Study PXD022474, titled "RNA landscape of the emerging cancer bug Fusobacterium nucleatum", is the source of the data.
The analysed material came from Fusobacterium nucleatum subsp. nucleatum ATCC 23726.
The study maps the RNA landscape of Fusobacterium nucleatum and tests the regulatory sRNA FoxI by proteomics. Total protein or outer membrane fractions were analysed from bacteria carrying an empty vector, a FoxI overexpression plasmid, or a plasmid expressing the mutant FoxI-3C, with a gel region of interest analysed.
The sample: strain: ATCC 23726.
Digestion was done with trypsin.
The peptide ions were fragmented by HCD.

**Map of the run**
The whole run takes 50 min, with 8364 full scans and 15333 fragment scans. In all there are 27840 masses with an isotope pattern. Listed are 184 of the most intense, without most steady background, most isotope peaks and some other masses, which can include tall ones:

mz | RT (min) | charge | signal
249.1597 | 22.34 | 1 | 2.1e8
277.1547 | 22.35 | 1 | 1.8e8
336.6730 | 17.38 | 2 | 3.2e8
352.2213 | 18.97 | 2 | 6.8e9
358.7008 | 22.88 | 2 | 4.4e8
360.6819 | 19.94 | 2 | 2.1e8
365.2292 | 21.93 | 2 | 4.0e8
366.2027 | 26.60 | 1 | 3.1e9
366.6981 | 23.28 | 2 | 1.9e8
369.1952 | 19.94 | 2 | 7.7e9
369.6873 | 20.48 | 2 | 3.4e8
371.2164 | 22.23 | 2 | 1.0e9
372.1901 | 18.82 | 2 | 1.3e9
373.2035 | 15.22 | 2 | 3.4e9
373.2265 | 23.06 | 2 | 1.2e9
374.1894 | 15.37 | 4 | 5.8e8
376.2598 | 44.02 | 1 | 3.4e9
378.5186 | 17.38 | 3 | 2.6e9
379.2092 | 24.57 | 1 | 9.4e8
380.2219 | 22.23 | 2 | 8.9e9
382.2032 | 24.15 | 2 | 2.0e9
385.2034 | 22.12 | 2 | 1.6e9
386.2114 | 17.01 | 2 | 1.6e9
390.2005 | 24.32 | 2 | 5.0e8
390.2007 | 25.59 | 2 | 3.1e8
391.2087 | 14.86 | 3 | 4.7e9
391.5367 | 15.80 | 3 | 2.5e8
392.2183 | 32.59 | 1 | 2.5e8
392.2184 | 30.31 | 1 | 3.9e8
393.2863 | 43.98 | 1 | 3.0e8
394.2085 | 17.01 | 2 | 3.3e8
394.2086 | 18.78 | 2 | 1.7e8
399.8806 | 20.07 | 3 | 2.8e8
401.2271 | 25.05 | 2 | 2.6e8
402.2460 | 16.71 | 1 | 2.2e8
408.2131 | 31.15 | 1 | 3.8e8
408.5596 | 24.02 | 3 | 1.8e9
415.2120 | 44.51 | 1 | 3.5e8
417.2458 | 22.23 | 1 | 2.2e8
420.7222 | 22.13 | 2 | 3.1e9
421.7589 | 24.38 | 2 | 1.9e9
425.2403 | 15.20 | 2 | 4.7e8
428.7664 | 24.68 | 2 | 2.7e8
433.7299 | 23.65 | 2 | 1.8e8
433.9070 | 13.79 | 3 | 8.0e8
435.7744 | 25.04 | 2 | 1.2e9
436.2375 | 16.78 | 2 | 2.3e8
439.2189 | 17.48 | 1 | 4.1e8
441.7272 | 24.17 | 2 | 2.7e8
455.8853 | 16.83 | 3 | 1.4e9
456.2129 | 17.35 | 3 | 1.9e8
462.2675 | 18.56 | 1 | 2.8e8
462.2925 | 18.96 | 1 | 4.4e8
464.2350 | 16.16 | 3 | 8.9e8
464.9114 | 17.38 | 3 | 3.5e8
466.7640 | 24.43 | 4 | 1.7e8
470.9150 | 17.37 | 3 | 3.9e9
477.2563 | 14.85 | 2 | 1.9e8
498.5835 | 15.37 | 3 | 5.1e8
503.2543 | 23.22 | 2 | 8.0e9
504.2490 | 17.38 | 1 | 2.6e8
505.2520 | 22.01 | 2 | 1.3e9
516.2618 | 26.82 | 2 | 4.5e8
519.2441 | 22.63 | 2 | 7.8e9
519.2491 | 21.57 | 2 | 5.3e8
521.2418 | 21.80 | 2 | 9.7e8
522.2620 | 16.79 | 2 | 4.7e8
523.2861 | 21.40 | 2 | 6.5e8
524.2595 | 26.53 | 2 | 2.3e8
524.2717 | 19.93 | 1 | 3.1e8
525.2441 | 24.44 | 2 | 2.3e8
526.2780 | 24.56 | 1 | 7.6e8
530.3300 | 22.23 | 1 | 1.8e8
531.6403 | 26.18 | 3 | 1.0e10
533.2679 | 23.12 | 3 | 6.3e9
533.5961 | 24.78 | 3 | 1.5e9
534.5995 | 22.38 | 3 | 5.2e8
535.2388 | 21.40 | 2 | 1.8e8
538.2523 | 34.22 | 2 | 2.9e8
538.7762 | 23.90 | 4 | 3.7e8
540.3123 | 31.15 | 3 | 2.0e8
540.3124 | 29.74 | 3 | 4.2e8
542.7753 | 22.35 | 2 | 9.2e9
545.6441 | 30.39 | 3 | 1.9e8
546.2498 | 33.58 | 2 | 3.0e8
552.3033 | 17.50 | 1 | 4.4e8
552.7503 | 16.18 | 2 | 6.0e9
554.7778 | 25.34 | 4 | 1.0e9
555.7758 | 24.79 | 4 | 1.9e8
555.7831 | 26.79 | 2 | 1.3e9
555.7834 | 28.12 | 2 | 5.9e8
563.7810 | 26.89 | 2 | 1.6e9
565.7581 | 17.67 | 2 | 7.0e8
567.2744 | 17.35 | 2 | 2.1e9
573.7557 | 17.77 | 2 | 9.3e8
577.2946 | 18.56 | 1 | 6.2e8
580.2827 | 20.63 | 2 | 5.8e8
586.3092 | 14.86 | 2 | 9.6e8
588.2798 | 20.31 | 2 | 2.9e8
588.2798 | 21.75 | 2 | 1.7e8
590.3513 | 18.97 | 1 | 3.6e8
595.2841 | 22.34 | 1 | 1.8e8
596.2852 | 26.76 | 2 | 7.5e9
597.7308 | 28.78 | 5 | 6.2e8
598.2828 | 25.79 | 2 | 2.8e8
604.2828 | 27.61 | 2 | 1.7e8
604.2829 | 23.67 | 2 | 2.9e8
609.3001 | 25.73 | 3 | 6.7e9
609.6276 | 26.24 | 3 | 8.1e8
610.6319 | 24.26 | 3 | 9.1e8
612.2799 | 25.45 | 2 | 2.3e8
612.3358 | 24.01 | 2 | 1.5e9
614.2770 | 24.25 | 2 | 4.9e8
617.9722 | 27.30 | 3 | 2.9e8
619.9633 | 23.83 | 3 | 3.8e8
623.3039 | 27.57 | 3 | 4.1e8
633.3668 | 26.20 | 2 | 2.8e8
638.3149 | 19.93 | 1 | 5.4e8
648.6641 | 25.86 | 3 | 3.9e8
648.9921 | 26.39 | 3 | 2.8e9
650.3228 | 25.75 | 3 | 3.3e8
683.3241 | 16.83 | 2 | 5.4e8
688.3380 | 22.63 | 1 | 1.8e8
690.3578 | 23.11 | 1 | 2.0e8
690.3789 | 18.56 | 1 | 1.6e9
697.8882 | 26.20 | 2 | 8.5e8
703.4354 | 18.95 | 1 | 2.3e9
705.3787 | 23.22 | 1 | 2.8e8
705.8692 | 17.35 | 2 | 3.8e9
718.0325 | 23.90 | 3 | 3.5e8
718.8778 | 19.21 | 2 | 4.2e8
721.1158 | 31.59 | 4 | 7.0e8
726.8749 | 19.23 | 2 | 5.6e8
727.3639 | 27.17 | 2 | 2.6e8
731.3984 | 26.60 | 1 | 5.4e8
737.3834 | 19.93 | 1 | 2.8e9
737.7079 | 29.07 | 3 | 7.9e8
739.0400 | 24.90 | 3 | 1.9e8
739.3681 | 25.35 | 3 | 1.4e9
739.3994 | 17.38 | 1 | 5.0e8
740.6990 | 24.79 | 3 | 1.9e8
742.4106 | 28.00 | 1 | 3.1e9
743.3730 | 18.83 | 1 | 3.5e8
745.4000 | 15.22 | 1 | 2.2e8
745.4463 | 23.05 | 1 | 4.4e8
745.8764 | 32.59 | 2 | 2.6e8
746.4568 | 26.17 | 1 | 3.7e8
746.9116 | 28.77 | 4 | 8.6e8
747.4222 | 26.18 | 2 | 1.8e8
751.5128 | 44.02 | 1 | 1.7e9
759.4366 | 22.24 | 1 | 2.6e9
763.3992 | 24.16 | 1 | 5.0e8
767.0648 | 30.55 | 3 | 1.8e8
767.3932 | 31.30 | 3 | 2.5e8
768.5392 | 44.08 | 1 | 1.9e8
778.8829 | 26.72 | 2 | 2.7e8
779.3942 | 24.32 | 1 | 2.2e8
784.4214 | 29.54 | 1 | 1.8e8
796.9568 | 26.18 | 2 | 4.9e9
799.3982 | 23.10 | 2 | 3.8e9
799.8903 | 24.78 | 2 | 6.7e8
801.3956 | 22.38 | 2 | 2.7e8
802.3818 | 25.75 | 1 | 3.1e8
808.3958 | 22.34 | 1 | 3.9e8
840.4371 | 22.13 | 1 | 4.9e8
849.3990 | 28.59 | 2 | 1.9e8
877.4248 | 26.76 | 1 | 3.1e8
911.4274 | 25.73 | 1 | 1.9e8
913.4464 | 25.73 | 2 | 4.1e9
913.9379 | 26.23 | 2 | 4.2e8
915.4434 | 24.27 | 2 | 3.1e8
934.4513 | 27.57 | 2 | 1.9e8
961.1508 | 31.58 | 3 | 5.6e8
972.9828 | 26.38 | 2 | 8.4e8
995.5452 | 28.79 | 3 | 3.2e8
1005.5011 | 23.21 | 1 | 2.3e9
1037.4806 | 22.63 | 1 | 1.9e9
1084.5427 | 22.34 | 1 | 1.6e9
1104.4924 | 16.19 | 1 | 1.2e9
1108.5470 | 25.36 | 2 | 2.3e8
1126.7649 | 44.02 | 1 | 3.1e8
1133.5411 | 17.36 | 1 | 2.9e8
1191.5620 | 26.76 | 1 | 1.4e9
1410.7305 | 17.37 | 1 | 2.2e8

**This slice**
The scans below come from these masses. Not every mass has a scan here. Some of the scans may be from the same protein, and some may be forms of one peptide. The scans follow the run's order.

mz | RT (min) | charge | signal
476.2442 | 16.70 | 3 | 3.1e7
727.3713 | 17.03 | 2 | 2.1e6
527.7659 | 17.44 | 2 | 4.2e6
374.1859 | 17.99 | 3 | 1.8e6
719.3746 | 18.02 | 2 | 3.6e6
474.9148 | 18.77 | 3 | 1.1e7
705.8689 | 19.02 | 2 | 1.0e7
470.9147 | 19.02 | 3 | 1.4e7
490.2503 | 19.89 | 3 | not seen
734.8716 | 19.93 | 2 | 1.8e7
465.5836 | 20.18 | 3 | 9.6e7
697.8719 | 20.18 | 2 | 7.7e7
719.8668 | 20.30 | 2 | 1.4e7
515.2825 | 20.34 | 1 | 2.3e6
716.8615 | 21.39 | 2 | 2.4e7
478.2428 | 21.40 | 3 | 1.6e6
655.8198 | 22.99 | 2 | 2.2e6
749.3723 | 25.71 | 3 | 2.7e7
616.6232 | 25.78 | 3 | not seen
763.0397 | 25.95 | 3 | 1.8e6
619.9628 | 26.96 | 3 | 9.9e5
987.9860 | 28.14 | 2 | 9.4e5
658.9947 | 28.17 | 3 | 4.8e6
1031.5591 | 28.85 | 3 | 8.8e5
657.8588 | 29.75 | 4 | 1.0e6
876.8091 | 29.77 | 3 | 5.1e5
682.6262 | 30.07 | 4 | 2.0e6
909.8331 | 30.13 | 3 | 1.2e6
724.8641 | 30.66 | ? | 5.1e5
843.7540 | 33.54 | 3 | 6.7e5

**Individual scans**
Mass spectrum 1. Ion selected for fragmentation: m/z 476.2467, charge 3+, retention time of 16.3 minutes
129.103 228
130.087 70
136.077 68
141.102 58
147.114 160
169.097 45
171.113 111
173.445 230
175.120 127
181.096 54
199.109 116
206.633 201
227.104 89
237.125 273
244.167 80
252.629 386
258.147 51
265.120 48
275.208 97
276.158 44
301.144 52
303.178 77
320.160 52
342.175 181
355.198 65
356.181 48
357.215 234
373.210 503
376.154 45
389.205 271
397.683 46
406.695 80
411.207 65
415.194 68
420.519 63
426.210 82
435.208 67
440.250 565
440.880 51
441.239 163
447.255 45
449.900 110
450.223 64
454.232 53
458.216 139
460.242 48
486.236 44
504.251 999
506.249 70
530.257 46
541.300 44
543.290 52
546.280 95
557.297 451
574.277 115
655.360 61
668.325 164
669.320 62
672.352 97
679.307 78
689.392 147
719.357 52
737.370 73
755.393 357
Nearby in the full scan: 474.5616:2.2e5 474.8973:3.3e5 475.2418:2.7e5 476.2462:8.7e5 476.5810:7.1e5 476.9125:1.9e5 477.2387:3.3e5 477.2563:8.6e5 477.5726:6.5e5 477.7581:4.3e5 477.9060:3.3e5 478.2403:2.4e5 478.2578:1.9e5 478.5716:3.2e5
Candidates:
* KEVM(+15.99)PAPTP(+15.99)APEK: 0.40
* KEVM(+15.99)PAPTPAP(+15.99)EK: 0.20
The site of the modification is ambiguous.
Source protein: Major outer membrane protein (HMPREF0397_1003, D5RCR8), if the peptide is right
Labelled peaks (top candidate): b4 (504.251), b4-CH4SO (440.250), y3 (373.210), y5 (557.297), b4++ (252.629), y7 (755.393), b3 (357.215), y1-H2O (129.103), y1 (147.114), int PT (199.109), int PT-CO (171.113), int PE (227.104), y1-NH3 (130.087), y3-H2O (355.198), int PA-CO (141.102), int PT-H2O (181.096), b2 (258.147), y3-NH3 (356.181), int EVM(+15.99) (376.154), int PA (169.097), b4-H2O (486.236), y2 (276.158)

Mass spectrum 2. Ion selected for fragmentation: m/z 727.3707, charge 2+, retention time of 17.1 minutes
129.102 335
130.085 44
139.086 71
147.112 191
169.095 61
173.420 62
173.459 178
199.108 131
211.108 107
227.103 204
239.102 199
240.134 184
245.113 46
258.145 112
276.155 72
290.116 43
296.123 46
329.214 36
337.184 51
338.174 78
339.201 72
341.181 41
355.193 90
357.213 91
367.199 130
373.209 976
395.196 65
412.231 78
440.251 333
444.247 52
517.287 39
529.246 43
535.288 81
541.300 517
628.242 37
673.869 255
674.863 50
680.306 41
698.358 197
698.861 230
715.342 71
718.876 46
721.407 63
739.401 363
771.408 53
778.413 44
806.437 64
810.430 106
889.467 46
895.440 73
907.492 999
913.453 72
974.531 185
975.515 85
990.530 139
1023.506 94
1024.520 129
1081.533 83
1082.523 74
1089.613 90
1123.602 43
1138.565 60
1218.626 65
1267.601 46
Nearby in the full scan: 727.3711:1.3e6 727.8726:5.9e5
Candidates: none found

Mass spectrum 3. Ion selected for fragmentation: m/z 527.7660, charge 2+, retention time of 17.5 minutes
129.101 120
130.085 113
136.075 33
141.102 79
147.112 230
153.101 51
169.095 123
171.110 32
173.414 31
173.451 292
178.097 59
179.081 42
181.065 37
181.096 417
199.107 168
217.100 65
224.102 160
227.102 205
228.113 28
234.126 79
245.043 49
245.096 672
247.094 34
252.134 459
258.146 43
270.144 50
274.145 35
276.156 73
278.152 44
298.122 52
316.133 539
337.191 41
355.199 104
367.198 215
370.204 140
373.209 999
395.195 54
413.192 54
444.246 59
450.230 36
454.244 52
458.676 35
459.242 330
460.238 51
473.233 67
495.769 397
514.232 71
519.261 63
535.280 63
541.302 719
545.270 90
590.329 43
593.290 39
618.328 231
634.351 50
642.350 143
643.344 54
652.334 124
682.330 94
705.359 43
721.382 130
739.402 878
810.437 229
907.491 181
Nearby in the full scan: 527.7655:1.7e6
Candidates:
* M(+15.99)PAPTPAPEK: 0.99
Source protein: Major outer membrane protein (HMPREF0397_1003, D5RCR8)
Labelled peaks: y3 (373.209), y7 (739.402), y5 (541.302), b2 (245.096), b3 (316.133), b3-CH4SO (252.134), b2-CH4SO (181.096), precursor-CH4SO++ (495.769), b7-CH4SO (618.328), y1 (147.112), y8 (810.437), int PAPT (367.198), int PE (227.102), y9 (907.491), int PT (199.107), y6 (642.350), y7++ (370.204), y7-H2O (721.382), y1-H2O (129.101), y1-NH3 (130.085), y3-H2O (355.199), b7 (682.330), y2 (276.156), b5 (514.232), a2 (217.100), precursor-NH3++ (519.261), y4 (444.246), b4 (413.192), int PAPE (395.195), b3-H2O (298.122), y9++ (454.244), int APT (270.144), y2-H2O (258.146), int PTPAPE (593.290)

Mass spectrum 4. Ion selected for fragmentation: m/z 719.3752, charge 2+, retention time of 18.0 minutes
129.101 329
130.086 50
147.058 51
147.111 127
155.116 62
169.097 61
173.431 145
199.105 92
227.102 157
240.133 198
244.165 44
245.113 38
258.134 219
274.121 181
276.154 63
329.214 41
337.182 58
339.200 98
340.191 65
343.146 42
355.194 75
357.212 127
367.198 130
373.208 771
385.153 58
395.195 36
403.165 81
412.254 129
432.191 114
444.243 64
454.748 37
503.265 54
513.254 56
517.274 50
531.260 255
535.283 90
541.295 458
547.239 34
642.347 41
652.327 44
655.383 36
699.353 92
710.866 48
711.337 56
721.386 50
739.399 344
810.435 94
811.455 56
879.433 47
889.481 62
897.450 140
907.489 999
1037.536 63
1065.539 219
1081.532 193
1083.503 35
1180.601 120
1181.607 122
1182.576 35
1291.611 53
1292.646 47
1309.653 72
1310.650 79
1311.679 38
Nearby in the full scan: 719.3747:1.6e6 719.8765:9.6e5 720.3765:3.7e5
Candidates: unidentified

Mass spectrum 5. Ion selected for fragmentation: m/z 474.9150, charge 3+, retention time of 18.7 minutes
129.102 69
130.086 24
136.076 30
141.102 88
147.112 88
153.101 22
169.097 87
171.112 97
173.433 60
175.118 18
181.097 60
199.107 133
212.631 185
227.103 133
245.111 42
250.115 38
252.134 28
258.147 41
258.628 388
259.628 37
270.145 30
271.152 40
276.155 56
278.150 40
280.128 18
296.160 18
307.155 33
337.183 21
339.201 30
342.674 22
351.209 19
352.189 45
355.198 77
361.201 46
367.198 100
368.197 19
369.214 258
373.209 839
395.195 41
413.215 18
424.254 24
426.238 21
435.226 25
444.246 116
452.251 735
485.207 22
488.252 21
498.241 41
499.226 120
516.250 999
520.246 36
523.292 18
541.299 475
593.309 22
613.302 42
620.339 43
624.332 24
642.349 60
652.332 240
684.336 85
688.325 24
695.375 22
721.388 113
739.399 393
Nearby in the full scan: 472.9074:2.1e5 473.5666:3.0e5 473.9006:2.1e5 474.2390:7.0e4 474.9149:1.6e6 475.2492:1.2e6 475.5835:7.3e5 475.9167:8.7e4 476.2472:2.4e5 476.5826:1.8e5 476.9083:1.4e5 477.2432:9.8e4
Compared with scan 3, the neutral mass is about 368.21 Da heavier. Recurring here: that scan's y1, y2, y3, y4, y5, y6 and y7. Moved by the same mass: that scan's b2 to 613.302 (b5 here), b3 to 684.336 (b6 here).
Candidates:
* (+27.99)-KEVMPAPTPAPEK: 0.80
Source protein: Major outer membrane protein (HMPREF0397_1003, D5RCR8), if the peptide is right
Labelled peaks: b4 (516.250), y3 (373.209), y5 (541.299), y7 (739.399), b4++ (258.628), int PE (227.103), int PT (199.107), b4-NH3 (499.226), y4 (444.246), y7-H2O (721.388), b3-H2O (367.198), int PT-CO (171.112), int PA-CO (141.102), y1 (147.112), int PA (169.097), b6 (684.336), y3-H2O (355.198), a1 (129.102), int PT-H2O (181.097), y6 (642.349), y2 (276.155), y7-H2O++ (361.201), b5 (613.302), a2 (258.147), int PAPE (395.195), b4-H2O (498.241), int PTP-H2O (278.150), y5++ (271.152), b4-NH3++ (250.115), b5++ (307.155), int APT (270.145), int APT-H2O (252.134), y1-NH3 (130.086), y6-H2O (624.332), b6++ (342.674), y4-H2O (426.238), a4 (488.252), int PTP (296.160), y5-H2O (523.292)

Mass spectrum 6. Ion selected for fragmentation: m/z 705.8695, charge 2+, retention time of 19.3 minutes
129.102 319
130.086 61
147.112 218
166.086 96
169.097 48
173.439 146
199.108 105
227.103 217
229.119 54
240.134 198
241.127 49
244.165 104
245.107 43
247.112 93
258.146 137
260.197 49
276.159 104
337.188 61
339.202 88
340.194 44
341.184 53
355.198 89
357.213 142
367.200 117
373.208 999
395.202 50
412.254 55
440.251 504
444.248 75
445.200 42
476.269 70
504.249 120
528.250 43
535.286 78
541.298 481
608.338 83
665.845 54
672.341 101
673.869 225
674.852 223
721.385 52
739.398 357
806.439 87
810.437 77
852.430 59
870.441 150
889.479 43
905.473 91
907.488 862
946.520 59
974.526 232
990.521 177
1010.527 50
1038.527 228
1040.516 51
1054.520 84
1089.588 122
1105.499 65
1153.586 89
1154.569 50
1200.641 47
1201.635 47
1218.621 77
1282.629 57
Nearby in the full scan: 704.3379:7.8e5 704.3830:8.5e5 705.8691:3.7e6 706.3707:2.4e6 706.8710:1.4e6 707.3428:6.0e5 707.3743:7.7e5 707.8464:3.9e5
Relative to scan 3, the neutral mass is about 356.21 Da heavier. Shared peaks include scan 3's y1, y2, y3, y4, y5, y7, y8 and y9. Moved by the same mass: that scan's b3 to 672.341 (b6 here), b5 to 870.441 (b8 here), b7 to 1038.527 (b10 here).
Candidates:
* KEVM(+15.99)PAPTPAPEK: 0.99
Source protein: Major outer membrane protein (HMPREF0397_1003, D5RCR8)
Labelled peaks: y3 (373.208), y9 (907.488), b4-CH4SO (440.251), y5 (541.298), y7 (739.398), y1-H2O (129.102), b10-CH4SO (974.526), b10 (1038.527), precursor-CH4SO++ (673.869), y1 (147.112), int PE (227.103), b2-H2O (240.134), y10-CH4SO (990.521), b8 (870.441), b3 (357.213), b2 (258.146), y11-CH4SO (1089.588), b4 (504.249), int PAPT (367.200), int PT (199.108), y2 (276.159), b6 (672.341), int VM(+15.99) (247.112), y3-H2O (355.198), y11 (1153.586), b3-H2O (339.202), b8-CH4SO (806.439), y10 (1054.520), b6-CH4SO (608.338), int PAPTPA (535.286), y8 (810.437), y4 (444.248), y1-NH3 (130.086), b8-H2O (852.430), y12 (1282.629), int EV (229.119), y7-H2O (721.385), a10 (1010.527), int PA (169.097), y9-H2O (889.479)

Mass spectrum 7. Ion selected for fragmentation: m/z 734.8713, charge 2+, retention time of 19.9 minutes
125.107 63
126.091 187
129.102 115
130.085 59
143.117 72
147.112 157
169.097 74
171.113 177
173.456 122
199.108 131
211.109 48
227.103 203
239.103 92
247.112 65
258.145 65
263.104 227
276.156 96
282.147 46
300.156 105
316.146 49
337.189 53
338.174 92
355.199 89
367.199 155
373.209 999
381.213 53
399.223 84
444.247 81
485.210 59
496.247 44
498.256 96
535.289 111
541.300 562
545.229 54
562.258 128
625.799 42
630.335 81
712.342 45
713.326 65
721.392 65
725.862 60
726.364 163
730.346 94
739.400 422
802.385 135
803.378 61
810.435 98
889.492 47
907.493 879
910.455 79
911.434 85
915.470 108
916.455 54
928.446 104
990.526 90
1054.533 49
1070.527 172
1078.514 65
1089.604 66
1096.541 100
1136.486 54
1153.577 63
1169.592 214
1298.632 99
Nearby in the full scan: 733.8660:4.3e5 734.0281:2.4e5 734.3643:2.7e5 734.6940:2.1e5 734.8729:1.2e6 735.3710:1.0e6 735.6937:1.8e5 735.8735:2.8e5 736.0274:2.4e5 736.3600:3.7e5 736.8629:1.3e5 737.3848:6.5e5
Relative to scan 6, this peptide measures about 58.00 Da heavier. Recurring here: that scan's y3, y4, y5, y7, y8, y9, y10 and y11. Moved by the same mass: scan 6's b2 to 316.146, b4 to 562.258, b6 to 730.346, b8 to 928.446, b10 to 1096.541.
Candidates:
* K(+58.01)EVM(+15.99)PAPTPAPEK: 0.65
* (+58.01)-KEVM(+15.99)PAPTPAPEK: 0.05
The site of the modification is ambiguous.
Source protein: Major outer membrane protein (HMPREF0397_1003, D5RCR8), if the peptide is right
Labelled peaks (top candidate): y3 (373.209), y9 (907.493), y5 (541.300), y7 (739.400), int PE (227.103), int PT-CO (171.113), precursor-NH3++ (726.364), y1 (147.112), int PAPT (367.199), int PT (199.108), b4 (562.258), y1-H2O (129.102), int PAPTPA (535.289), b8 (928.446), b10 (1096.541), y8 (810.435), b4-CH4SO (498.256), y2 (276.156), b6 (730.346), y10-CH4SO (990.526), y3-H2O (355.199), b8-NH3 (911.434), y4 (444.247), int PA (169.097), y11-CH4SO (1089.604), y7-H2O (721.392), b10-H2O (1078.514), y2-H2O (258.145), b6-NH3 (713.326), int VM(+15.99) (247.112), y11 (1153.577), precursor-H2O++ (725.862), y1-NH3 (130.085), b4-NH3 (545.229), b2 (316.146), y10 (1054.533), y9-H2O (889.492), b6-H2O (712.342)

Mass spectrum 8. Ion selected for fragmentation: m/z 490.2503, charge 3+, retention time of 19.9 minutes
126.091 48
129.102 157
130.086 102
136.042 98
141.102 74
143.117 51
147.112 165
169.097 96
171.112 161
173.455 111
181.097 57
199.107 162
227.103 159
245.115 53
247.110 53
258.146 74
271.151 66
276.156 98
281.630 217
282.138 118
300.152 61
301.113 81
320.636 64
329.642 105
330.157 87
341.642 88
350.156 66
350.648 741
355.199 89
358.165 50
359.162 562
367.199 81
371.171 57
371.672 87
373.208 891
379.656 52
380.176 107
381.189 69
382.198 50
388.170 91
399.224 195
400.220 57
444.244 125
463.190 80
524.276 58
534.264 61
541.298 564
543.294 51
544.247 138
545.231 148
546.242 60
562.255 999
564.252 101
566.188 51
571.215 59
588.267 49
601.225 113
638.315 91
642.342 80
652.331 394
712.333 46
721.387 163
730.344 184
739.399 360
Relative to scan 6, this peptide measures about 58.00 Da heavier. The peaks in common include scan 6's y1, y2, y3, y4, y5 and y7. Moved by the same mass: that scan's b4 to 562.255, b6 to 730.344.
Candidates:
* K(+58.01)EVM(+15.99)PAPTPAPEK: 0.65
Source protein: Major outer membrane protein (HMPREF0397_1003, D5RCR8), if the peptide is right
Labelled peaks: b4 (562.255), y3 (373.208), y5 (541.298), y7 (739.399), b4++ (281.630), b6 (730.344), y1 (147.112), y7-H2O (721.387), b3-H2O++ (199.107), int PE (227.103), y1-H2O (129.102), b4-NH3 (545.231), b4-H2O (544.247), y4 (444.244), y1-NH3 (130.086), y2 (276.156), int PA (169.097), y3-H2O (355.199), b5++ (330.157), int PAPT (367.199), y6 (642.342), y2-H2O (258.146), int PA-CO (141.102), y5++ (271.151), y5-NH3 (524.276), int VM(+15.99) (247.110), b6-H2O (712.333)

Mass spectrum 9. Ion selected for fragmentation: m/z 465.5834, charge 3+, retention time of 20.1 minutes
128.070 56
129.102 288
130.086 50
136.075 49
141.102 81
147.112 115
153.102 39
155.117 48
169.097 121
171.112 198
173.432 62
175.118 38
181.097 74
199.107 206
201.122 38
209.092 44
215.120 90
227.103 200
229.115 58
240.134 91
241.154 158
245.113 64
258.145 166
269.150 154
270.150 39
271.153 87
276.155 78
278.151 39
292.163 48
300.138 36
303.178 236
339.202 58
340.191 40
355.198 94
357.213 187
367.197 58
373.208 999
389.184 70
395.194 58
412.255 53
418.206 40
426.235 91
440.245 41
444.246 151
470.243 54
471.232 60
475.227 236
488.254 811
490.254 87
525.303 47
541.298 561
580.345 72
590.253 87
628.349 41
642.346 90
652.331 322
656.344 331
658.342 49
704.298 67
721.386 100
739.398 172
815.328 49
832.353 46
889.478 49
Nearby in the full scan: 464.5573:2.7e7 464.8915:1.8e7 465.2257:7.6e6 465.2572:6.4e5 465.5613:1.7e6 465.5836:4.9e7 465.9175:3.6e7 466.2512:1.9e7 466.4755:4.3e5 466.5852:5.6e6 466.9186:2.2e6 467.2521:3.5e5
Compared with scan 6, this peptide measures about 16.00 Da lighter. Recurring here: scan 6's b2, b3, y1, y2, y3, y4, y5 and y7. Shifted by that mass: that scan's b4 to 488.254, b6 to 656.344.
Candidates:
* KEVMPAPTPAPEK: 0.99
Source protein: Major outer membrane protein (HMPREF0397_1003, D5RCR8)
Labelled peaks: y3 (373.208), b4 (488.254), y5 (541.298), b6 (656.344), y1-H2O (129.102), int PT (199.107), int PE (227.103), int PT-CO (171.112), b3 (357.213), y7 (739.398), b2 (258.145), y4 (444.246), int PA (169.097), y1 (147.112), y7-H2O (721.386), y3-H2O (355.198), y4-H2O (426.235), b2-H2O (240.134), y6 (642.346), y5++ (271.153), int PA-CO (141.102), y2 (276.155), int PT-H2O (181.097), b4-NH3 (471.232), int PAPT (367.197), int PAPE (395.194), b3-H2O (339.202), b4-H2O (470.243), y1-NH3 (130.086), y9-H2O (889.478), int PE-H2O (209.092), a6 (628.349), int MPA (300.138)

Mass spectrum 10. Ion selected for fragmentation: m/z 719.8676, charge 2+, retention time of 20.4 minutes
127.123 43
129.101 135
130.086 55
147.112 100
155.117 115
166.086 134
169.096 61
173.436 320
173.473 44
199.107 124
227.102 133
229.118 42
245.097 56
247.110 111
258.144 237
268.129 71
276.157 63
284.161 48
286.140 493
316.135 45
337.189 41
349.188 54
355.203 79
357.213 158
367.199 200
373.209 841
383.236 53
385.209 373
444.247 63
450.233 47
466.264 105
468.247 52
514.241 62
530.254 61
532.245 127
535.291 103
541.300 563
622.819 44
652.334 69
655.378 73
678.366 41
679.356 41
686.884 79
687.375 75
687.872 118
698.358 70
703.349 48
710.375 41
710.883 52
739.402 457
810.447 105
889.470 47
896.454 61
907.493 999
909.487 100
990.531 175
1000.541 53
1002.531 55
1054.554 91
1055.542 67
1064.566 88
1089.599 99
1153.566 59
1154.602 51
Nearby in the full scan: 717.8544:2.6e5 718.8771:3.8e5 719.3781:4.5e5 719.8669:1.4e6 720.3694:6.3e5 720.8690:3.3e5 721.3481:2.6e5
Relative to scan 6, this peptide measures about 28.00 Da heavier. Shared peaks include scan 6's y1, y2, y3, y4, y5, y7 and y9. Moved by the same mass: that scan's b2 to 286.140, b3 to 385.209, b4 to 532.245.
Candidates:
* K(+27.99)EVM(+15.99)PAPTPAPEK: 0.75
* (+27.99)-KEVM(+15.99)PAPTPAPEK: 0.15
The site of the modification is ambiguous.
Source protein: Major outer membrane protein (HMPREF0397_1003, D5RCR8)
Labelled peaks (top candidate): y9 (907.493), y3 (373.209), y5 (541.300), b2 (286.140), y7 (739.402), b3 (385.209), a2 (258.144), b3-H2O (367.199), y10-CH4SO (990.531), a3 (357.213), a1 (129.101), int PE (227.102), b4 (532.245), int PT (199.107), precursor-CH4SO++ (687.872), int VM(+15.99) (247.110), int PAPTPA (535.291), y1 (147.112), y11-CH4SO (1089.599), y3-H2O (355.203), b2-H2O (268.129), y4 (444.247), y2 (276.157), int PA (169.096), int M(+15.99)P (245.097), b10-CH4SO (1002.531), y1-NH3 (130.086), b4-CH4SO (468.247), int M(+15.99)PA (316.135), int EV (229.118)

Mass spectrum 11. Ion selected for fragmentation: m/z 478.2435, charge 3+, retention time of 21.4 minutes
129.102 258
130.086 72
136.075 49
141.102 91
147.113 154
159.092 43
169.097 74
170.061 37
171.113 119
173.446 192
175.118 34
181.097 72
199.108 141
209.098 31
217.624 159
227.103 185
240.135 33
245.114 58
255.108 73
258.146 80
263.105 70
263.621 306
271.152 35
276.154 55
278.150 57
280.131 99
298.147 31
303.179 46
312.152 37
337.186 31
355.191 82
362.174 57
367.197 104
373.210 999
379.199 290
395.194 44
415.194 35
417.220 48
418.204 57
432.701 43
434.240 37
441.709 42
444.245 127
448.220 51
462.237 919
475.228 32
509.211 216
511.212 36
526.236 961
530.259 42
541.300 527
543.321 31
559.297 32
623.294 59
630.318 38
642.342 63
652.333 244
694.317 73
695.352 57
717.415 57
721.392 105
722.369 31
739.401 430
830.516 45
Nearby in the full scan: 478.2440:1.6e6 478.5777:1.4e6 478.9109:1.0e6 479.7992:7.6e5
Compared with scan 6, the neutral mass is about 21.98 Da heavier. Shared peaks include scan 6's y1, y2, y3, y4, y5 and y7. Shifted by that mass: scan 6's b2 to 280.131, b3 to 379.199, b4 to 526.236, b6 to 694.317.
Candidates:
* KEVM(+15.99)PAPTPAPEK with a sodium ion in place of a proton (+21.982 Da); the site is not settled: 0.90
Source protein: Major outer membrane protein (HMPREF0397_1003, D5RCR8)
Labelled peaks: y3 (373.210), b4 (526.236), b4-CH4SO (462.237), y5 (541.300), y7 (739.401), b4++ (263.621), b3 (379.199), y1-H2O (129.102), b4-NH3 (509.211), int PE (227.103), y1 (147.113), int PT (199.108), y4 (444.245), int PT-CO (171.113), y7-H2O (721.392), int PAPT (367.197), b2 (280.131), int PA-CO (141.102), y3-H2O (355.191), y2-H2O (258.146), int PA (169.097), b6 (694.317), b4-NH3++ (255.108), b3-H2O++ (181.097), y1-NH3 (130.086), b2-NH3 (263.105), y6 (642.342), b5 (623.294), b3-NH3 (362.174), y2 (276.154), int PAPE (395.194), y5++ (271.152), y7-NH3 (722.369)

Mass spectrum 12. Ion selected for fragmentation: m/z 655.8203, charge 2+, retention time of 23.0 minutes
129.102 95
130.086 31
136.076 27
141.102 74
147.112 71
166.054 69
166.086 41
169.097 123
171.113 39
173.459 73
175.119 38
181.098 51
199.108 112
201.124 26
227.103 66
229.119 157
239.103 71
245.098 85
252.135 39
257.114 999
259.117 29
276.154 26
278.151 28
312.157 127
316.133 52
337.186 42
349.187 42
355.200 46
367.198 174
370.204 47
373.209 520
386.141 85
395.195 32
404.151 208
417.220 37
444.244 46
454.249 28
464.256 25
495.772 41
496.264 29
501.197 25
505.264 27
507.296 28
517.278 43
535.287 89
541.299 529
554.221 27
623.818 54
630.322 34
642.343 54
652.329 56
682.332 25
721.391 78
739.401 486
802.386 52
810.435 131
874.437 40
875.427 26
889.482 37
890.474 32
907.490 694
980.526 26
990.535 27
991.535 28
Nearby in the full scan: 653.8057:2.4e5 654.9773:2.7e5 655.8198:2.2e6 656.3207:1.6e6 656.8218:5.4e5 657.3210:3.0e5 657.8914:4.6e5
Relative to scan 6, the neutral mass is about 100.10 Da lighter. Recurring here: scan 6's y1, y2, y3, y4, y5, y7, y8 and y9. Moved by the same mass: that scan's b3 to 257.114 (b2 here), b4 to 404.151 (b3 here).
Candidates:
* (+27.99)-EVM(+15.99)PAPTPAPEK: 0.85
Source protein: Major outer membrane protein (HMPREF0397_1003, D5RCR8)
Labelled peaks: b2 (257.114), y9 (907.490), y5 (541.299), y3 (373.209), y7 (739.401), b3 (404.151), int PAPT (367.198), a2 (229.119), y8 (810.435), int PA (169.097), int PT (199.108), y1-H2O (129.102), int PAPTPA (535.287), b3-H2O (386.141), y7-H2O (721.391), int PA-CO (141.102), y1 (147.112), b2-H2O (239.103), int PE (227.103), precursor-CH4SO++ (623.818), y6 (642.343), int M(+15.99)PA (316.133), int PT-H2O (181.098), y7++ (370.204), y4 (444.244), y3-H2O (355.200), b9-CH4SO (874.437), int PT-CO (171.113), y9-H2O (889.482), y9-NH3 (890.474), int PAPE (395.195), y1-NH3 (130.086), y9++ (454.249), b5-H2O (554.221), y2 (276.154), b4 (501.197)

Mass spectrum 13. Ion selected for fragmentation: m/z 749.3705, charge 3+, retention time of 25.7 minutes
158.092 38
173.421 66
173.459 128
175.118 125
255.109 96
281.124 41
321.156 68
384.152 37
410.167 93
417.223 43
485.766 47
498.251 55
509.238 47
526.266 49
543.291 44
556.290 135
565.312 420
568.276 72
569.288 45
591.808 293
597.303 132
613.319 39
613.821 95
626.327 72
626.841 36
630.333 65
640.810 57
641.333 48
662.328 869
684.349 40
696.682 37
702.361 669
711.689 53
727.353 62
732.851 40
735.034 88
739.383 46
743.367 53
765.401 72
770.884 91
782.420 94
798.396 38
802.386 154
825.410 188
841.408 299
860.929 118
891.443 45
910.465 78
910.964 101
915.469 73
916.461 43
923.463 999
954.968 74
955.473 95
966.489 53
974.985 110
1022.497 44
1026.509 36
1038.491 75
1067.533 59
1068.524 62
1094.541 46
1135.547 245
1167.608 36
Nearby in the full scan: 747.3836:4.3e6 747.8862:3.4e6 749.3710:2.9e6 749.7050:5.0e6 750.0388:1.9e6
Candidates:
* DREVTPAWRPN(+0.98)GSVDVQYR: 0.85
Source protein: a variant or close relative of Major outer membrane protein (HMPREF0397_1003, D5RCR8)
Labelled peaks: y8 (923.463), b11++ (662.328), y4 (565.312), b15++ (841.408), y10 (1135.547), b9++ (556.290), y1 (175.118), b2-NH3 (255.109), b8 (955.473), y9 (1038.491), b17++ (954.968), y10++ (568.276), y2-NH3 (321.156), precursor-H2O+++ (743.367), b9-NH3 (1094.541), y1-NH3 (158.092), b3-NH3 (384.152)

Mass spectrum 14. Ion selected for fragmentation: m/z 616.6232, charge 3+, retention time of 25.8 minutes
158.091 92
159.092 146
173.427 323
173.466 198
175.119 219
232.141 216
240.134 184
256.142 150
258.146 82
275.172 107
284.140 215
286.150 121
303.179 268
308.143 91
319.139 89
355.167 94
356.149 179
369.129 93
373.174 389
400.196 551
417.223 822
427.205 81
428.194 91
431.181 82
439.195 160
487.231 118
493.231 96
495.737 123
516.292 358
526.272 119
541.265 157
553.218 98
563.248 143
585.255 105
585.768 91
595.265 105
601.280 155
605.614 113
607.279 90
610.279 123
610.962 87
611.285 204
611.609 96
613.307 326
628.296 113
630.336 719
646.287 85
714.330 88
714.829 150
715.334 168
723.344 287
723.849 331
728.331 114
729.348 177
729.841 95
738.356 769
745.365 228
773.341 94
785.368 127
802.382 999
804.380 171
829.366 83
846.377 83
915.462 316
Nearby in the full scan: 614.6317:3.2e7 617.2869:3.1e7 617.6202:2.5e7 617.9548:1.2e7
Candidates:
* KEDSASPW(+31.99)LGDNVNAGR: 0.85
Source protein: a variant or close relative of Major outer membrane protein (HMPREF0397_1003, D5RCR8)
Labelled peaks: y8 (802.382), y4 (417.223), y14++ (738.356), y6 (630.336), y4-NH3 (400.196), b3 (373.174), y5 (516.292), y6-NH3 (613.307), y9 (915.462), y3 (303.179), y7 (745.365), y1 (175.119), y2 (232.141), b2-H2O (240.134), b3-NH3 (356.149), y14-H2O++ (729.348), b7 (715.334), imm. W (159.092), y8-NH3 (785.368), y3-NH3 (286.150), y7-NH3 (728.331), y14-NH3++ (729.841), b14++ (773.341), b3-H2O (355.167), y1-NH3 (158.091), y11-NH3++ (607.279), b2 (258.146)

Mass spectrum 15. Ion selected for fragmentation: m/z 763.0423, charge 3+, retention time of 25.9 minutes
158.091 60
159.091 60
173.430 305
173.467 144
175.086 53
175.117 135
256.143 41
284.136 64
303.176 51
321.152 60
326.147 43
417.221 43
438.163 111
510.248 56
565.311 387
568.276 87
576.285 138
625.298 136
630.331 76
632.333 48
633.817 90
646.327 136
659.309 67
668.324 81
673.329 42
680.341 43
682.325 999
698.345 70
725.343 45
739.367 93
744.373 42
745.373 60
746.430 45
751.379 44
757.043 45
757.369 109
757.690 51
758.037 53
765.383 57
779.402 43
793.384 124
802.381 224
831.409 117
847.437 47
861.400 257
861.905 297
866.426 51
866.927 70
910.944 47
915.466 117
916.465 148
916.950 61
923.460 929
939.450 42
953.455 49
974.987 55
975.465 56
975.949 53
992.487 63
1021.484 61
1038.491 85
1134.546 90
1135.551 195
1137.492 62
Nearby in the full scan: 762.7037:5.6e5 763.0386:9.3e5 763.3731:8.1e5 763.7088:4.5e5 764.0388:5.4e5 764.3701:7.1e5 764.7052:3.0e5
Candidates: unassigned

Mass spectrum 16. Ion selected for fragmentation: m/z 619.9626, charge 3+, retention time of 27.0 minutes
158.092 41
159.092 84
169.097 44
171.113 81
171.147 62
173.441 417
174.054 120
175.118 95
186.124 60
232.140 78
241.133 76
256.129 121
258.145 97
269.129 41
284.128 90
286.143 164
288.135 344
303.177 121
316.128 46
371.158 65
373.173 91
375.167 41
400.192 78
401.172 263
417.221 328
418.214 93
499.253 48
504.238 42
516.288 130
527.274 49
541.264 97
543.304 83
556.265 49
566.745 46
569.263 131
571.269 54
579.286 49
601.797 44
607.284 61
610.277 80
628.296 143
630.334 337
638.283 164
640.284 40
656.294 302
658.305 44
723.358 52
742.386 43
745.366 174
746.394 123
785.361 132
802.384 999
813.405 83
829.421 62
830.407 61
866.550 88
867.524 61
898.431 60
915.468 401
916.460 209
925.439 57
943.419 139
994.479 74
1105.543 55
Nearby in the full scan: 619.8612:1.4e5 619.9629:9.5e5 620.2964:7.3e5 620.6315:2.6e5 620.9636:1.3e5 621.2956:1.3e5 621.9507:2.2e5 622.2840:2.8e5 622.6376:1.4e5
Relative to scan 14, this peptide measures about 10.02 Da heavier. The peaks in common include that scan's y2, y3, y4, y5, y6, y7, y8 and y9.
Candidates:
* (+42.01)-KEDSASPWLGDNVNAGR: 0.60
Source protein: a variant or close relative of Major outer membrane protein (HMPREF0397_1003, D5RCR8), if the peptide is right
Labelled peaks: y8 (802.384), y9 (915.468), y6 (630.334), y4 (417.221), y7 (745.366), int LGD (286.143), b8 (943.419), y8-NH3 (785.361), y5 (516.288), int ASP (256.129), y3 (303.177), y1 (175.118), imm. W (159.092), b1 (171.113), y2 (232.140), y4-NH3 (400.192), y1-NH3 (158.092)

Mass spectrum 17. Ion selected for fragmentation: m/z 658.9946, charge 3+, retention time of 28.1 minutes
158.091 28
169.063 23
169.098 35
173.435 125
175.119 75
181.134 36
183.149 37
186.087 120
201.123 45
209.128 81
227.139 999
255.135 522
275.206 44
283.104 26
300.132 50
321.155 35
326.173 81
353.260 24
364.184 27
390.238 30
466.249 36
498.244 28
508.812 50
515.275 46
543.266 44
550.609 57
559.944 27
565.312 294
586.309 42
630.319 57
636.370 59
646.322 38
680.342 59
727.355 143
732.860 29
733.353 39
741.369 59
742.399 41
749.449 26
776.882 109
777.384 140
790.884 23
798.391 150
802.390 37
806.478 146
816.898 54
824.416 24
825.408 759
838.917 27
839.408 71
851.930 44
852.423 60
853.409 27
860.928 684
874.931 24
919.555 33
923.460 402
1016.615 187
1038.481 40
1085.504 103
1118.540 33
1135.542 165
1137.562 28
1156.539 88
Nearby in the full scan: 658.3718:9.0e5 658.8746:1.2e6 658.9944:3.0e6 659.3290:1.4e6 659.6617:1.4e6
Relative to scan 13, this peptide measures about 271.13 Da lighter. Shared peaks include scan 13's y1, y4, y8, y9 and y10.
Candidates:
* EVTPAWRPN(+0.98)GSVDVQYR: 0.70
* EVPTAWRPN(+0.98)GSVDVQYR: 0.30
The order of two neighbouring residues is in doubt.
Source protein: a variant or close relative of Major outer membrane protein (HMPREF0397_1003, D5RCR8), if the peptide is right
Labelled peaks (top candidate): y8 (923.460), y4 (565.312), y10 (1135.542), y1 (175.119), y5 (680.342), a2 (201.123), y9 (1038.481), y11++ (646.322), y3 (466.249), y2-NH3 (321.155), y1-NH3 (158.091)

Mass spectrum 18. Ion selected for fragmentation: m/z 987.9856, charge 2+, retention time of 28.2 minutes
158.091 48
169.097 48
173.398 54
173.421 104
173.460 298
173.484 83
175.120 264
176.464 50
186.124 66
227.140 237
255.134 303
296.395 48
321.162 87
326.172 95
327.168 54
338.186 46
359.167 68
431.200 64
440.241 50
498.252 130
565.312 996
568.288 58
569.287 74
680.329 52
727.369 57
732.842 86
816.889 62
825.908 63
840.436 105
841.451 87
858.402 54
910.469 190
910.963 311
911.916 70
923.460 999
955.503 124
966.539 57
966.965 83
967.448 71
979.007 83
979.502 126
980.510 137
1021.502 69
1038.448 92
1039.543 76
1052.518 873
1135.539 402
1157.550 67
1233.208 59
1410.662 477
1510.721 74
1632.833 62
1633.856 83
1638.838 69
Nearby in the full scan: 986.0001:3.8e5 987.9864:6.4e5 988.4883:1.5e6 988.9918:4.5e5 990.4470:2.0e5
Compared with scan 13, this peptide measures about 271.13 Da lighter. The peaks in common include scan 13's y1, y4, y8 and y10.
Candidates:
* EVTPAWRPN(+0.98)GSVDVQYR: 0.90
Source protein: a variant or close relative of Major outer membrane protein (HMPREF0397_1003, D5RCR8)
Labelled peaks: y8 (923.460), y4 (565.312), b9 (1052.518), b13 (1410.662), y10 (1135.539), y1 (175.120), b5 (498.252), b7 (840.436), y2-NH3 (321.162), y5 (680.329), int WRP (440.241), int PA (169.097), y1-NH3 (158.091), y2 (338.186)

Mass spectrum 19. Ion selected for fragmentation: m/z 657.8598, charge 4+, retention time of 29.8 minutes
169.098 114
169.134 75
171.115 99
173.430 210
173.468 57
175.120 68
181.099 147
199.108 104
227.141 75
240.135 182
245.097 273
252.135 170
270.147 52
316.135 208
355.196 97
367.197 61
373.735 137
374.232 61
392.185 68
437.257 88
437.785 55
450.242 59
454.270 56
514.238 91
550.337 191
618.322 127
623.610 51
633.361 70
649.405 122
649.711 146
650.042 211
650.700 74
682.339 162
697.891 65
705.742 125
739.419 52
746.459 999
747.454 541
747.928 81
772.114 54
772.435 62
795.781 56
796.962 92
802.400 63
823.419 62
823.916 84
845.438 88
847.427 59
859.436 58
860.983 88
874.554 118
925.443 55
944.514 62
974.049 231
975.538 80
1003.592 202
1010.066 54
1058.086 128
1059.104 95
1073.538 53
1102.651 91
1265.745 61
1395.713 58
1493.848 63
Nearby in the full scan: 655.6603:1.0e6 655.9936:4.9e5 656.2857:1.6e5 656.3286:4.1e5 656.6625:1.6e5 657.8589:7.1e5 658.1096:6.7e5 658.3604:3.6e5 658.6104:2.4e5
Compared with scan 3, the neutral mass is about 1573.89 Da heavier. The peaks in common include that scan's b2, b3 and b5.
Candidates:
* M(+15.99)PAPTPAPEKVVEYVEKPVIVYR: 0.95
Source protein: Major outer membrane protein (HMPREF0397_1003, D5RCR8)
Labelled peaks: y6 (746.459), b2 (245.097), y16++ (974.049), y16+++ 13C (650.042), b3 (316.135), y8 (1003.592), y4 (550.337), b3-CH4SO (252.135), b13++ (682.339), b2-CH4SO (181.099), y16+++ (649.711), y6++ (373.735), y18++ (1058.086), y18+++ (705.742), y5 (649.405), y7 (874.554), int PA (169.098), int PT (199.108), int PT-CO (171.115), int PEK (355.196), y13++ (796.962), y9 (1102.651), b5 (514.238), y3 (437.257), y10++ (633.361), y1 (175.120), int VEY (392.185), y11++ (697.891), y12 (1493.848), int PAPT (367.197), y10 (1265.745), int PEKV (454.270), y7++ (437.785), y19+++ (739.419), int APT (270.147)

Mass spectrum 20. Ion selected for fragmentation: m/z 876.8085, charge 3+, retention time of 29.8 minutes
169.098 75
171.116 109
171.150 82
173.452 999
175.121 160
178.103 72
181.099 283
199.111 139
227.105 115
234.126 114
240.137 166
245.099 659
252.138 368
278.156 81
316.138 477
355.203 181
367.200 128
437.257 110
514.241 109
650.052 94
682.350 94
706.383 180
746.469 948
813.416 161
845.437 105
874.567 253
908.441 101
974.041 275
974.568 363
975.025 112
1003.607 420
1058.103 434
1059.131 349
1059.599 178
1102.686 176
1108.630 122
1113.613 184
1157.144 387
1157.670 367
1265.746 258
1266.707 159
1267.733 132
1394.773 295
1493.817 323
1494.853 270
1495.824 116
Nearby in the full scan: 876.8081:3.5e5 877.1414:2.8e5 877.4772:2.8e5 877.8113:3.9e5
The same neutral mass as scan 19, at another charge and at about the same time. Recurring here: scan 19's y3, y6, y7, y8, y10, y12, y16++ and y18++.
Candidates:
* M(+15.99)PAPTPAPEKVVEYVEKPVIVYR: 0.95
* MP(+15.99)APTPAPEKVVEYVEKPVIVYR: 0.05
The site of the modification is ambiguous.
Source protein: Major outer membrane protein (HMPREF0397_1003, D5RCR8)
Labelled peaks (top candidate): y6 (746.469), b2 (245.099), b3 (316.138), y18++ (1058.103), y8 (1003.607), y20++ (1157.144), b3-CH4SO (252.138), y12 (1493.817), y11 (1394.773), b2-CH4SO (181.099), y16++ (974.041), y10 (1265.746), y7 (874.567), int PEK (355.203), y9 (1102.686), b15++ (813.416), y1 (175.121), int PT (199.111), int PAPT (367.200), y19++ (1108.630), int PE (227.105), y3 (437.257), b5 (514.241), int PT-CO (171.116), b9 (908.441), b13++ (682.350), int PA (169.098)

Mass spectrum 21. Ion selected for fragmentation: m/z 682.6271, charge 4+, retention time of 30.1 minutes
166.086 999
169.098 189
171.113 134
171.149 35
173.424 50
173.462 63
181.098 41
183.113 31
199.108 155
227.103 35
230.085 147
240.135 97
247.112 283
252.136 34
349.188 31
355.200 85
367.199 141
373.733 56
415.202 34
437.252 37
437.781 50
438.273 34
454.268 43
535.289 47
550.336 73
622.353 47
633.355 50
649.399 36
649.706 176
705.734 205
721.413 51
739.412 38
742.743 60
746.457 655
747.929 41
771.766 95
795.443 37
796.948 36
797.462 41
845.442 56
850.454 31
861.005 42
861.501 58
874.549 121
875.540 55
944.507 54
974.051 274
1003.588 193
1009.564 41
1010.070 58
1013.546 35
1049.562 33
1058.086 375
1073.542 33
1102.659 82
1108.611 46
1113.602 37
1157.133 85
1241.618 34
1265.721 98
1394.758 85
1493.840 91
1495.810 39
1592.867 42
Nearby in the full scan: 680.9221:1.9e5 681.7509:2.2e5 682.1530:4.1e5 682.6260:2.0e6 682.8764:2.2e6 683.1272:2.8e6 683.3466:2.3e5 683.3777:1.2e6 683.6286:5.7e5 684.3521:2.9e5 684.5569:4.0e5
Against scan 19, this peptide measures about 99.07 Da heavier. The peaks in common include that scan's y10++, y12, y13++, y16++, y16+++, y18++, y18+++ and y19+++. Moved by the same mass: scan 19's b3 to 415.202 (b4 here).
Candidates:
* VM(+15.99)PAPTPAPEKVVEYVEKPVIVYR: 0.99
Source protein: Major outer membrane protein (HMPREF0397_1003, D5RCR8)
Labelled peaks: y6 (746.457), y18++ (1058.086), b2 (247.112), y16++ (974.051), y18+++ (705.734), y8 (1003.588), int PA (169.098), y16+++ (649.706), int PT (199.108), int PAPT (367.199), int PT-CO (171.113), y7 (874.549), y10 (1265.721), y20+++ (771.766), y12 (1493.840), y20++ (1157.133), y11 (1394.758), int PEK (355.200), y9 (1102.659), y4 (550.336), y14++ 13C (861.501), y17++ 13C (1010.070), y6++ (373.733), y10++ (633.355), y7++ (437.781), int PAPTPA (535.289), int PAPEKV (622.353), y19++ (1108.611), int PEKV (454.268), y14++ (861.005), int PT-H2O (181.098), y17++ (1009.564), y19+++ (739.412), y3 (437.252), y21+++ (795.443), y13++ (796.948), y5 (649.399), int PE (227.103), b4 (415.202), y18-NH3++ (1049.562), b2-CH4SO (183.113)

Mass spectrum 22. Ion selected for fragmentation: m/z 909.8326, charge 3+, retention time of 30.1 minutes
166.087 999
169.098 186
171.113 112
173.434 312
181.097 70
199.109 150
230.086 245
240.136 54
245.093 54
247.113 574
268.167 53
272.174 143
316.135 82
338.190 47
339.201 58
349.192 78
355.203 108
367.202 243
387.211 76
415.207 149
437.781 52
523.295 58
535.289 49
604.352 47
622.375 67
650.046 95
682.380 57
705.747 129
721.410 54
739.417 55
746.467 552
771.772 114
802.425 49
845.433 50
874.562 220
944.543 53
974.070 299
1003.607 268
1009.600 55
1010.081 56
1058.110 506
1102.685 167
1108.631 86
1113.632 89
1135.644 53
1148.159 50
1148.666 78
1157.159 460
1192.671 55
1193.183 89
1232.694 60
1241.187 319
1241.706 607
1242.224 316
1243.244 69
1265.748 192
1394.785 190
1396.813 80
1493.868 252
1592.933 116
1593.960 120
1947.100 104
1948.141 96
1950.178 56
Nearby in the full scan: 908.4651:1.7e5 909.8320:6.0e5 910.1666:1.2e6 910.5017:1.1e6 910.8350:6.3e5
The same neutral mass as scan 21, in a different charge state and at about the same time. Shared peaks include scan 21's y8, y10, y11, y12, y16++, y18++, y19++ and y20++.
Candidates:
* VM(+15.99)PAPTPAPEKVVEYVEKPVIVYR: 0.99
Source protein: Major outer membrane protein (HMPREF0397_1003, D5RCR8)
Labelled peaks: b2 (247.113), y6 (746.467), y18++ (1058.110), y20++ (1157.159), y22++ (1241.187), y16++ (974.070), y8 (1003.607), y12 (1493.868), int PAPT (367.202), y7 (874.562), y10 (1265.748), y11 (1394.785), int PA (169.098), y9 (1102.685), int PT (199.109), b4 (415.207), y13 (1592.933), int PEK (355.203), y16 (1947.100), y19++ (1108.631), int M(+15.99)PA (316.135), y20-NH3++ (1148.666), a4 (387.211), y22-NH3++ (1232.694), int PAPEK (523.295), y21++ (1192.671), y17++ (1009.600), y7++ (437.781), y20-H2O++ (1148.159), y2 (338.190)

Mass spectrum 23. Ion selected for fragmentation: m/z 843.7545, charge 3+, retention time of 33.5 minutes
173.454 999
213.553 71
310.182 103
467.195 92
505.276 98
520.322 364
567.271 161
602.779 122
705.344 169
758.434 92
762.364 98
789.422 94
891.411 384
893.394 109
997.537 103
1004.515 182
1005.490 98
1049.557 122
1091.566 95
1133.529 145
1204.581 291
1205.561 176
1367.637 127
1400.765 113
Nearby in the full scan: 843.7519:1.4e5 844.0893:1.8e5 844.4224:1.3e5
Candidates: unassigned

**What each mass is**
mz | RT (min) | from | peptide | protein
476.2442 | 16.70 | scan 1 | KEVM(+15.99)PAPTP(+15.99)APEK (only a guess) | Major outer membrane protein (D5RCR8), if the peptide is right
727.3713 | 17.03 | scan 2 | unassigned | -
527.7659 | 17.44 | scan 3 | M(+15.99)PAPTPAPEK | Major outer membrane protein (D5RCR8)
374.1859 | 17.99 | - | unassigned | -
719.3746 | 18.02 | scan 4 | unassigned | -
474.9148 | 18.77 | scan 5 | (+27.99)-KEVMPAPTPAPEK (uncertain) | Major outer membrane protein (D5RCR8), if the peptide is right
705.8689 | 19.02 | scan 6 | KEVM(+15.99)PAPTPAPEK | Major outer membrane protein (D5RCR8)
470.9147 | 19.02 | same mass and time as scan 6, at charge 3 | KEVM(+15.99)PAPTPAPEK | Major outer membrane protein (D5RCR8)
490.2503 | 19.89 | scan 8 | K(+58.01)EVM(+15.99)PAPTPAPEK (uncertain) | Major outer membrane protein (D5RCR8), if the peptide is right
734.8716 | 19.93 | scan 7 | K(+58.01)EVM(+15.99)PAPTPAPEK (uncertain) | Major outer membrane protein (D5RCR8), if the peptide is right
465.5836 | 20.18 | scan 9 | KEVMPAPTPAPEK | Major outer membrane protein (D5RCR8)
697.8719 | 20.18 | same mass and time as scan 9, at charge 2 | KEVMPAPTPAPEK | Major outer membrane protein (D5RCR8)
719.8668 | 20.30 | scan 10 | K(+27.99)EVM(+15.99)PAPTPAPEK (site uncertain) | Major outer membrane protein (D5RCR8)
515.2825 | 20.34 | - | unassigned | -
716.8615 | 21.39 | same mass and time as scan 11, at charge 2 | KEVM(+15.99)PAPTPAPEK, carrying a sodium ion in place of a proton (+21.982 Da) at an undetermined site | Major outer membrane protein (D5RCR8)
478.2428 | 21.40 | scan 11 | KEVM(+15.99)PAPTPAPEK with a sodium ion in place of a proton (+21.982 Da); the site is not settled | Major outer membrane protein (D5RCR8)
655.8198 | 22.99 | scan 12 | (+27.99)-EVM(+15.99)PAPTPAPEK | Major outer membrane protein (D5RCR8)
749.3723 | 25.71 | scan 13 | DREVTPAWRPN(+0.98)GSVDVQYR | a variant or close relative of Major outer membrane protein (D5RCR8)
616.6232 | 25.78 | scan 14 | KEDSASPW(+31.99)LGDNVNAGR | a variant or close relative of Major outer membrane protein (D5RCR8)
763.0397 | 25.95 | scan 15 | unassigned | -
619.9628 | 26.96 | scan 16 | (+42.01)-KEDSASPWLGDNVNAGR (uncertain) | a variant or close relative of Major outer membrane protein (D5RCR8), if the peptide is right
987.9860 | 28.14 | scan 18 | EVTPAWRPN(+0.98)GSVDVQYR | a variant or close relative of Major outer membrane protein (D5RCR8)
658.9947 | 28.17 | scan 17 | EVTPAWRPN(+0.98)GSVDVQYR (uncertain) | a variant or close relative of Major outer membrane protein (D5RCR8), if the peptide is right
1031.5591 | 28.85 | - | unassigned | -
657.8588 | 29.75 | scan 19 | M(+15.99)PAPTPAPEKVVEYVEKPVIVYR | Major outer membrane protein (D5RCR8)
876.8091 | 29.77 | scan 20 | M(+15.99)PAPTPAPEKVVEYVEKPVIVYR (site uncertain) | Major outer membrane protein (D5RCR8)
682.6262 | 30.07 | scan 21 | VM(+15.99)PAPTPAPEKVVEYVEKPVIVYR | Major outer membrane protein (D5RCR8)
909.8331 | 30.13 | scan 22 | VM(+15.99)PAPTPAPEKVVEYVEKPVIVYR | Major outer membrane protein (D5RCR8)
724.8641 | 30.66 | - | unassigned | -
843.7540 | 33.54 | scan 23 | unassigned | -

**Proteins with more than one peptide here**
- Scans 3, 6, 9, 10, 11, 12, 13, 14, 18, 19, 20, 21 and 22: 8 peptides of Major outer membrane protein (HMPREF0397_1003, D5RCR8) or of its close relatives. Scans 1, 5, 7, 8, 16 and 17 may belong here too.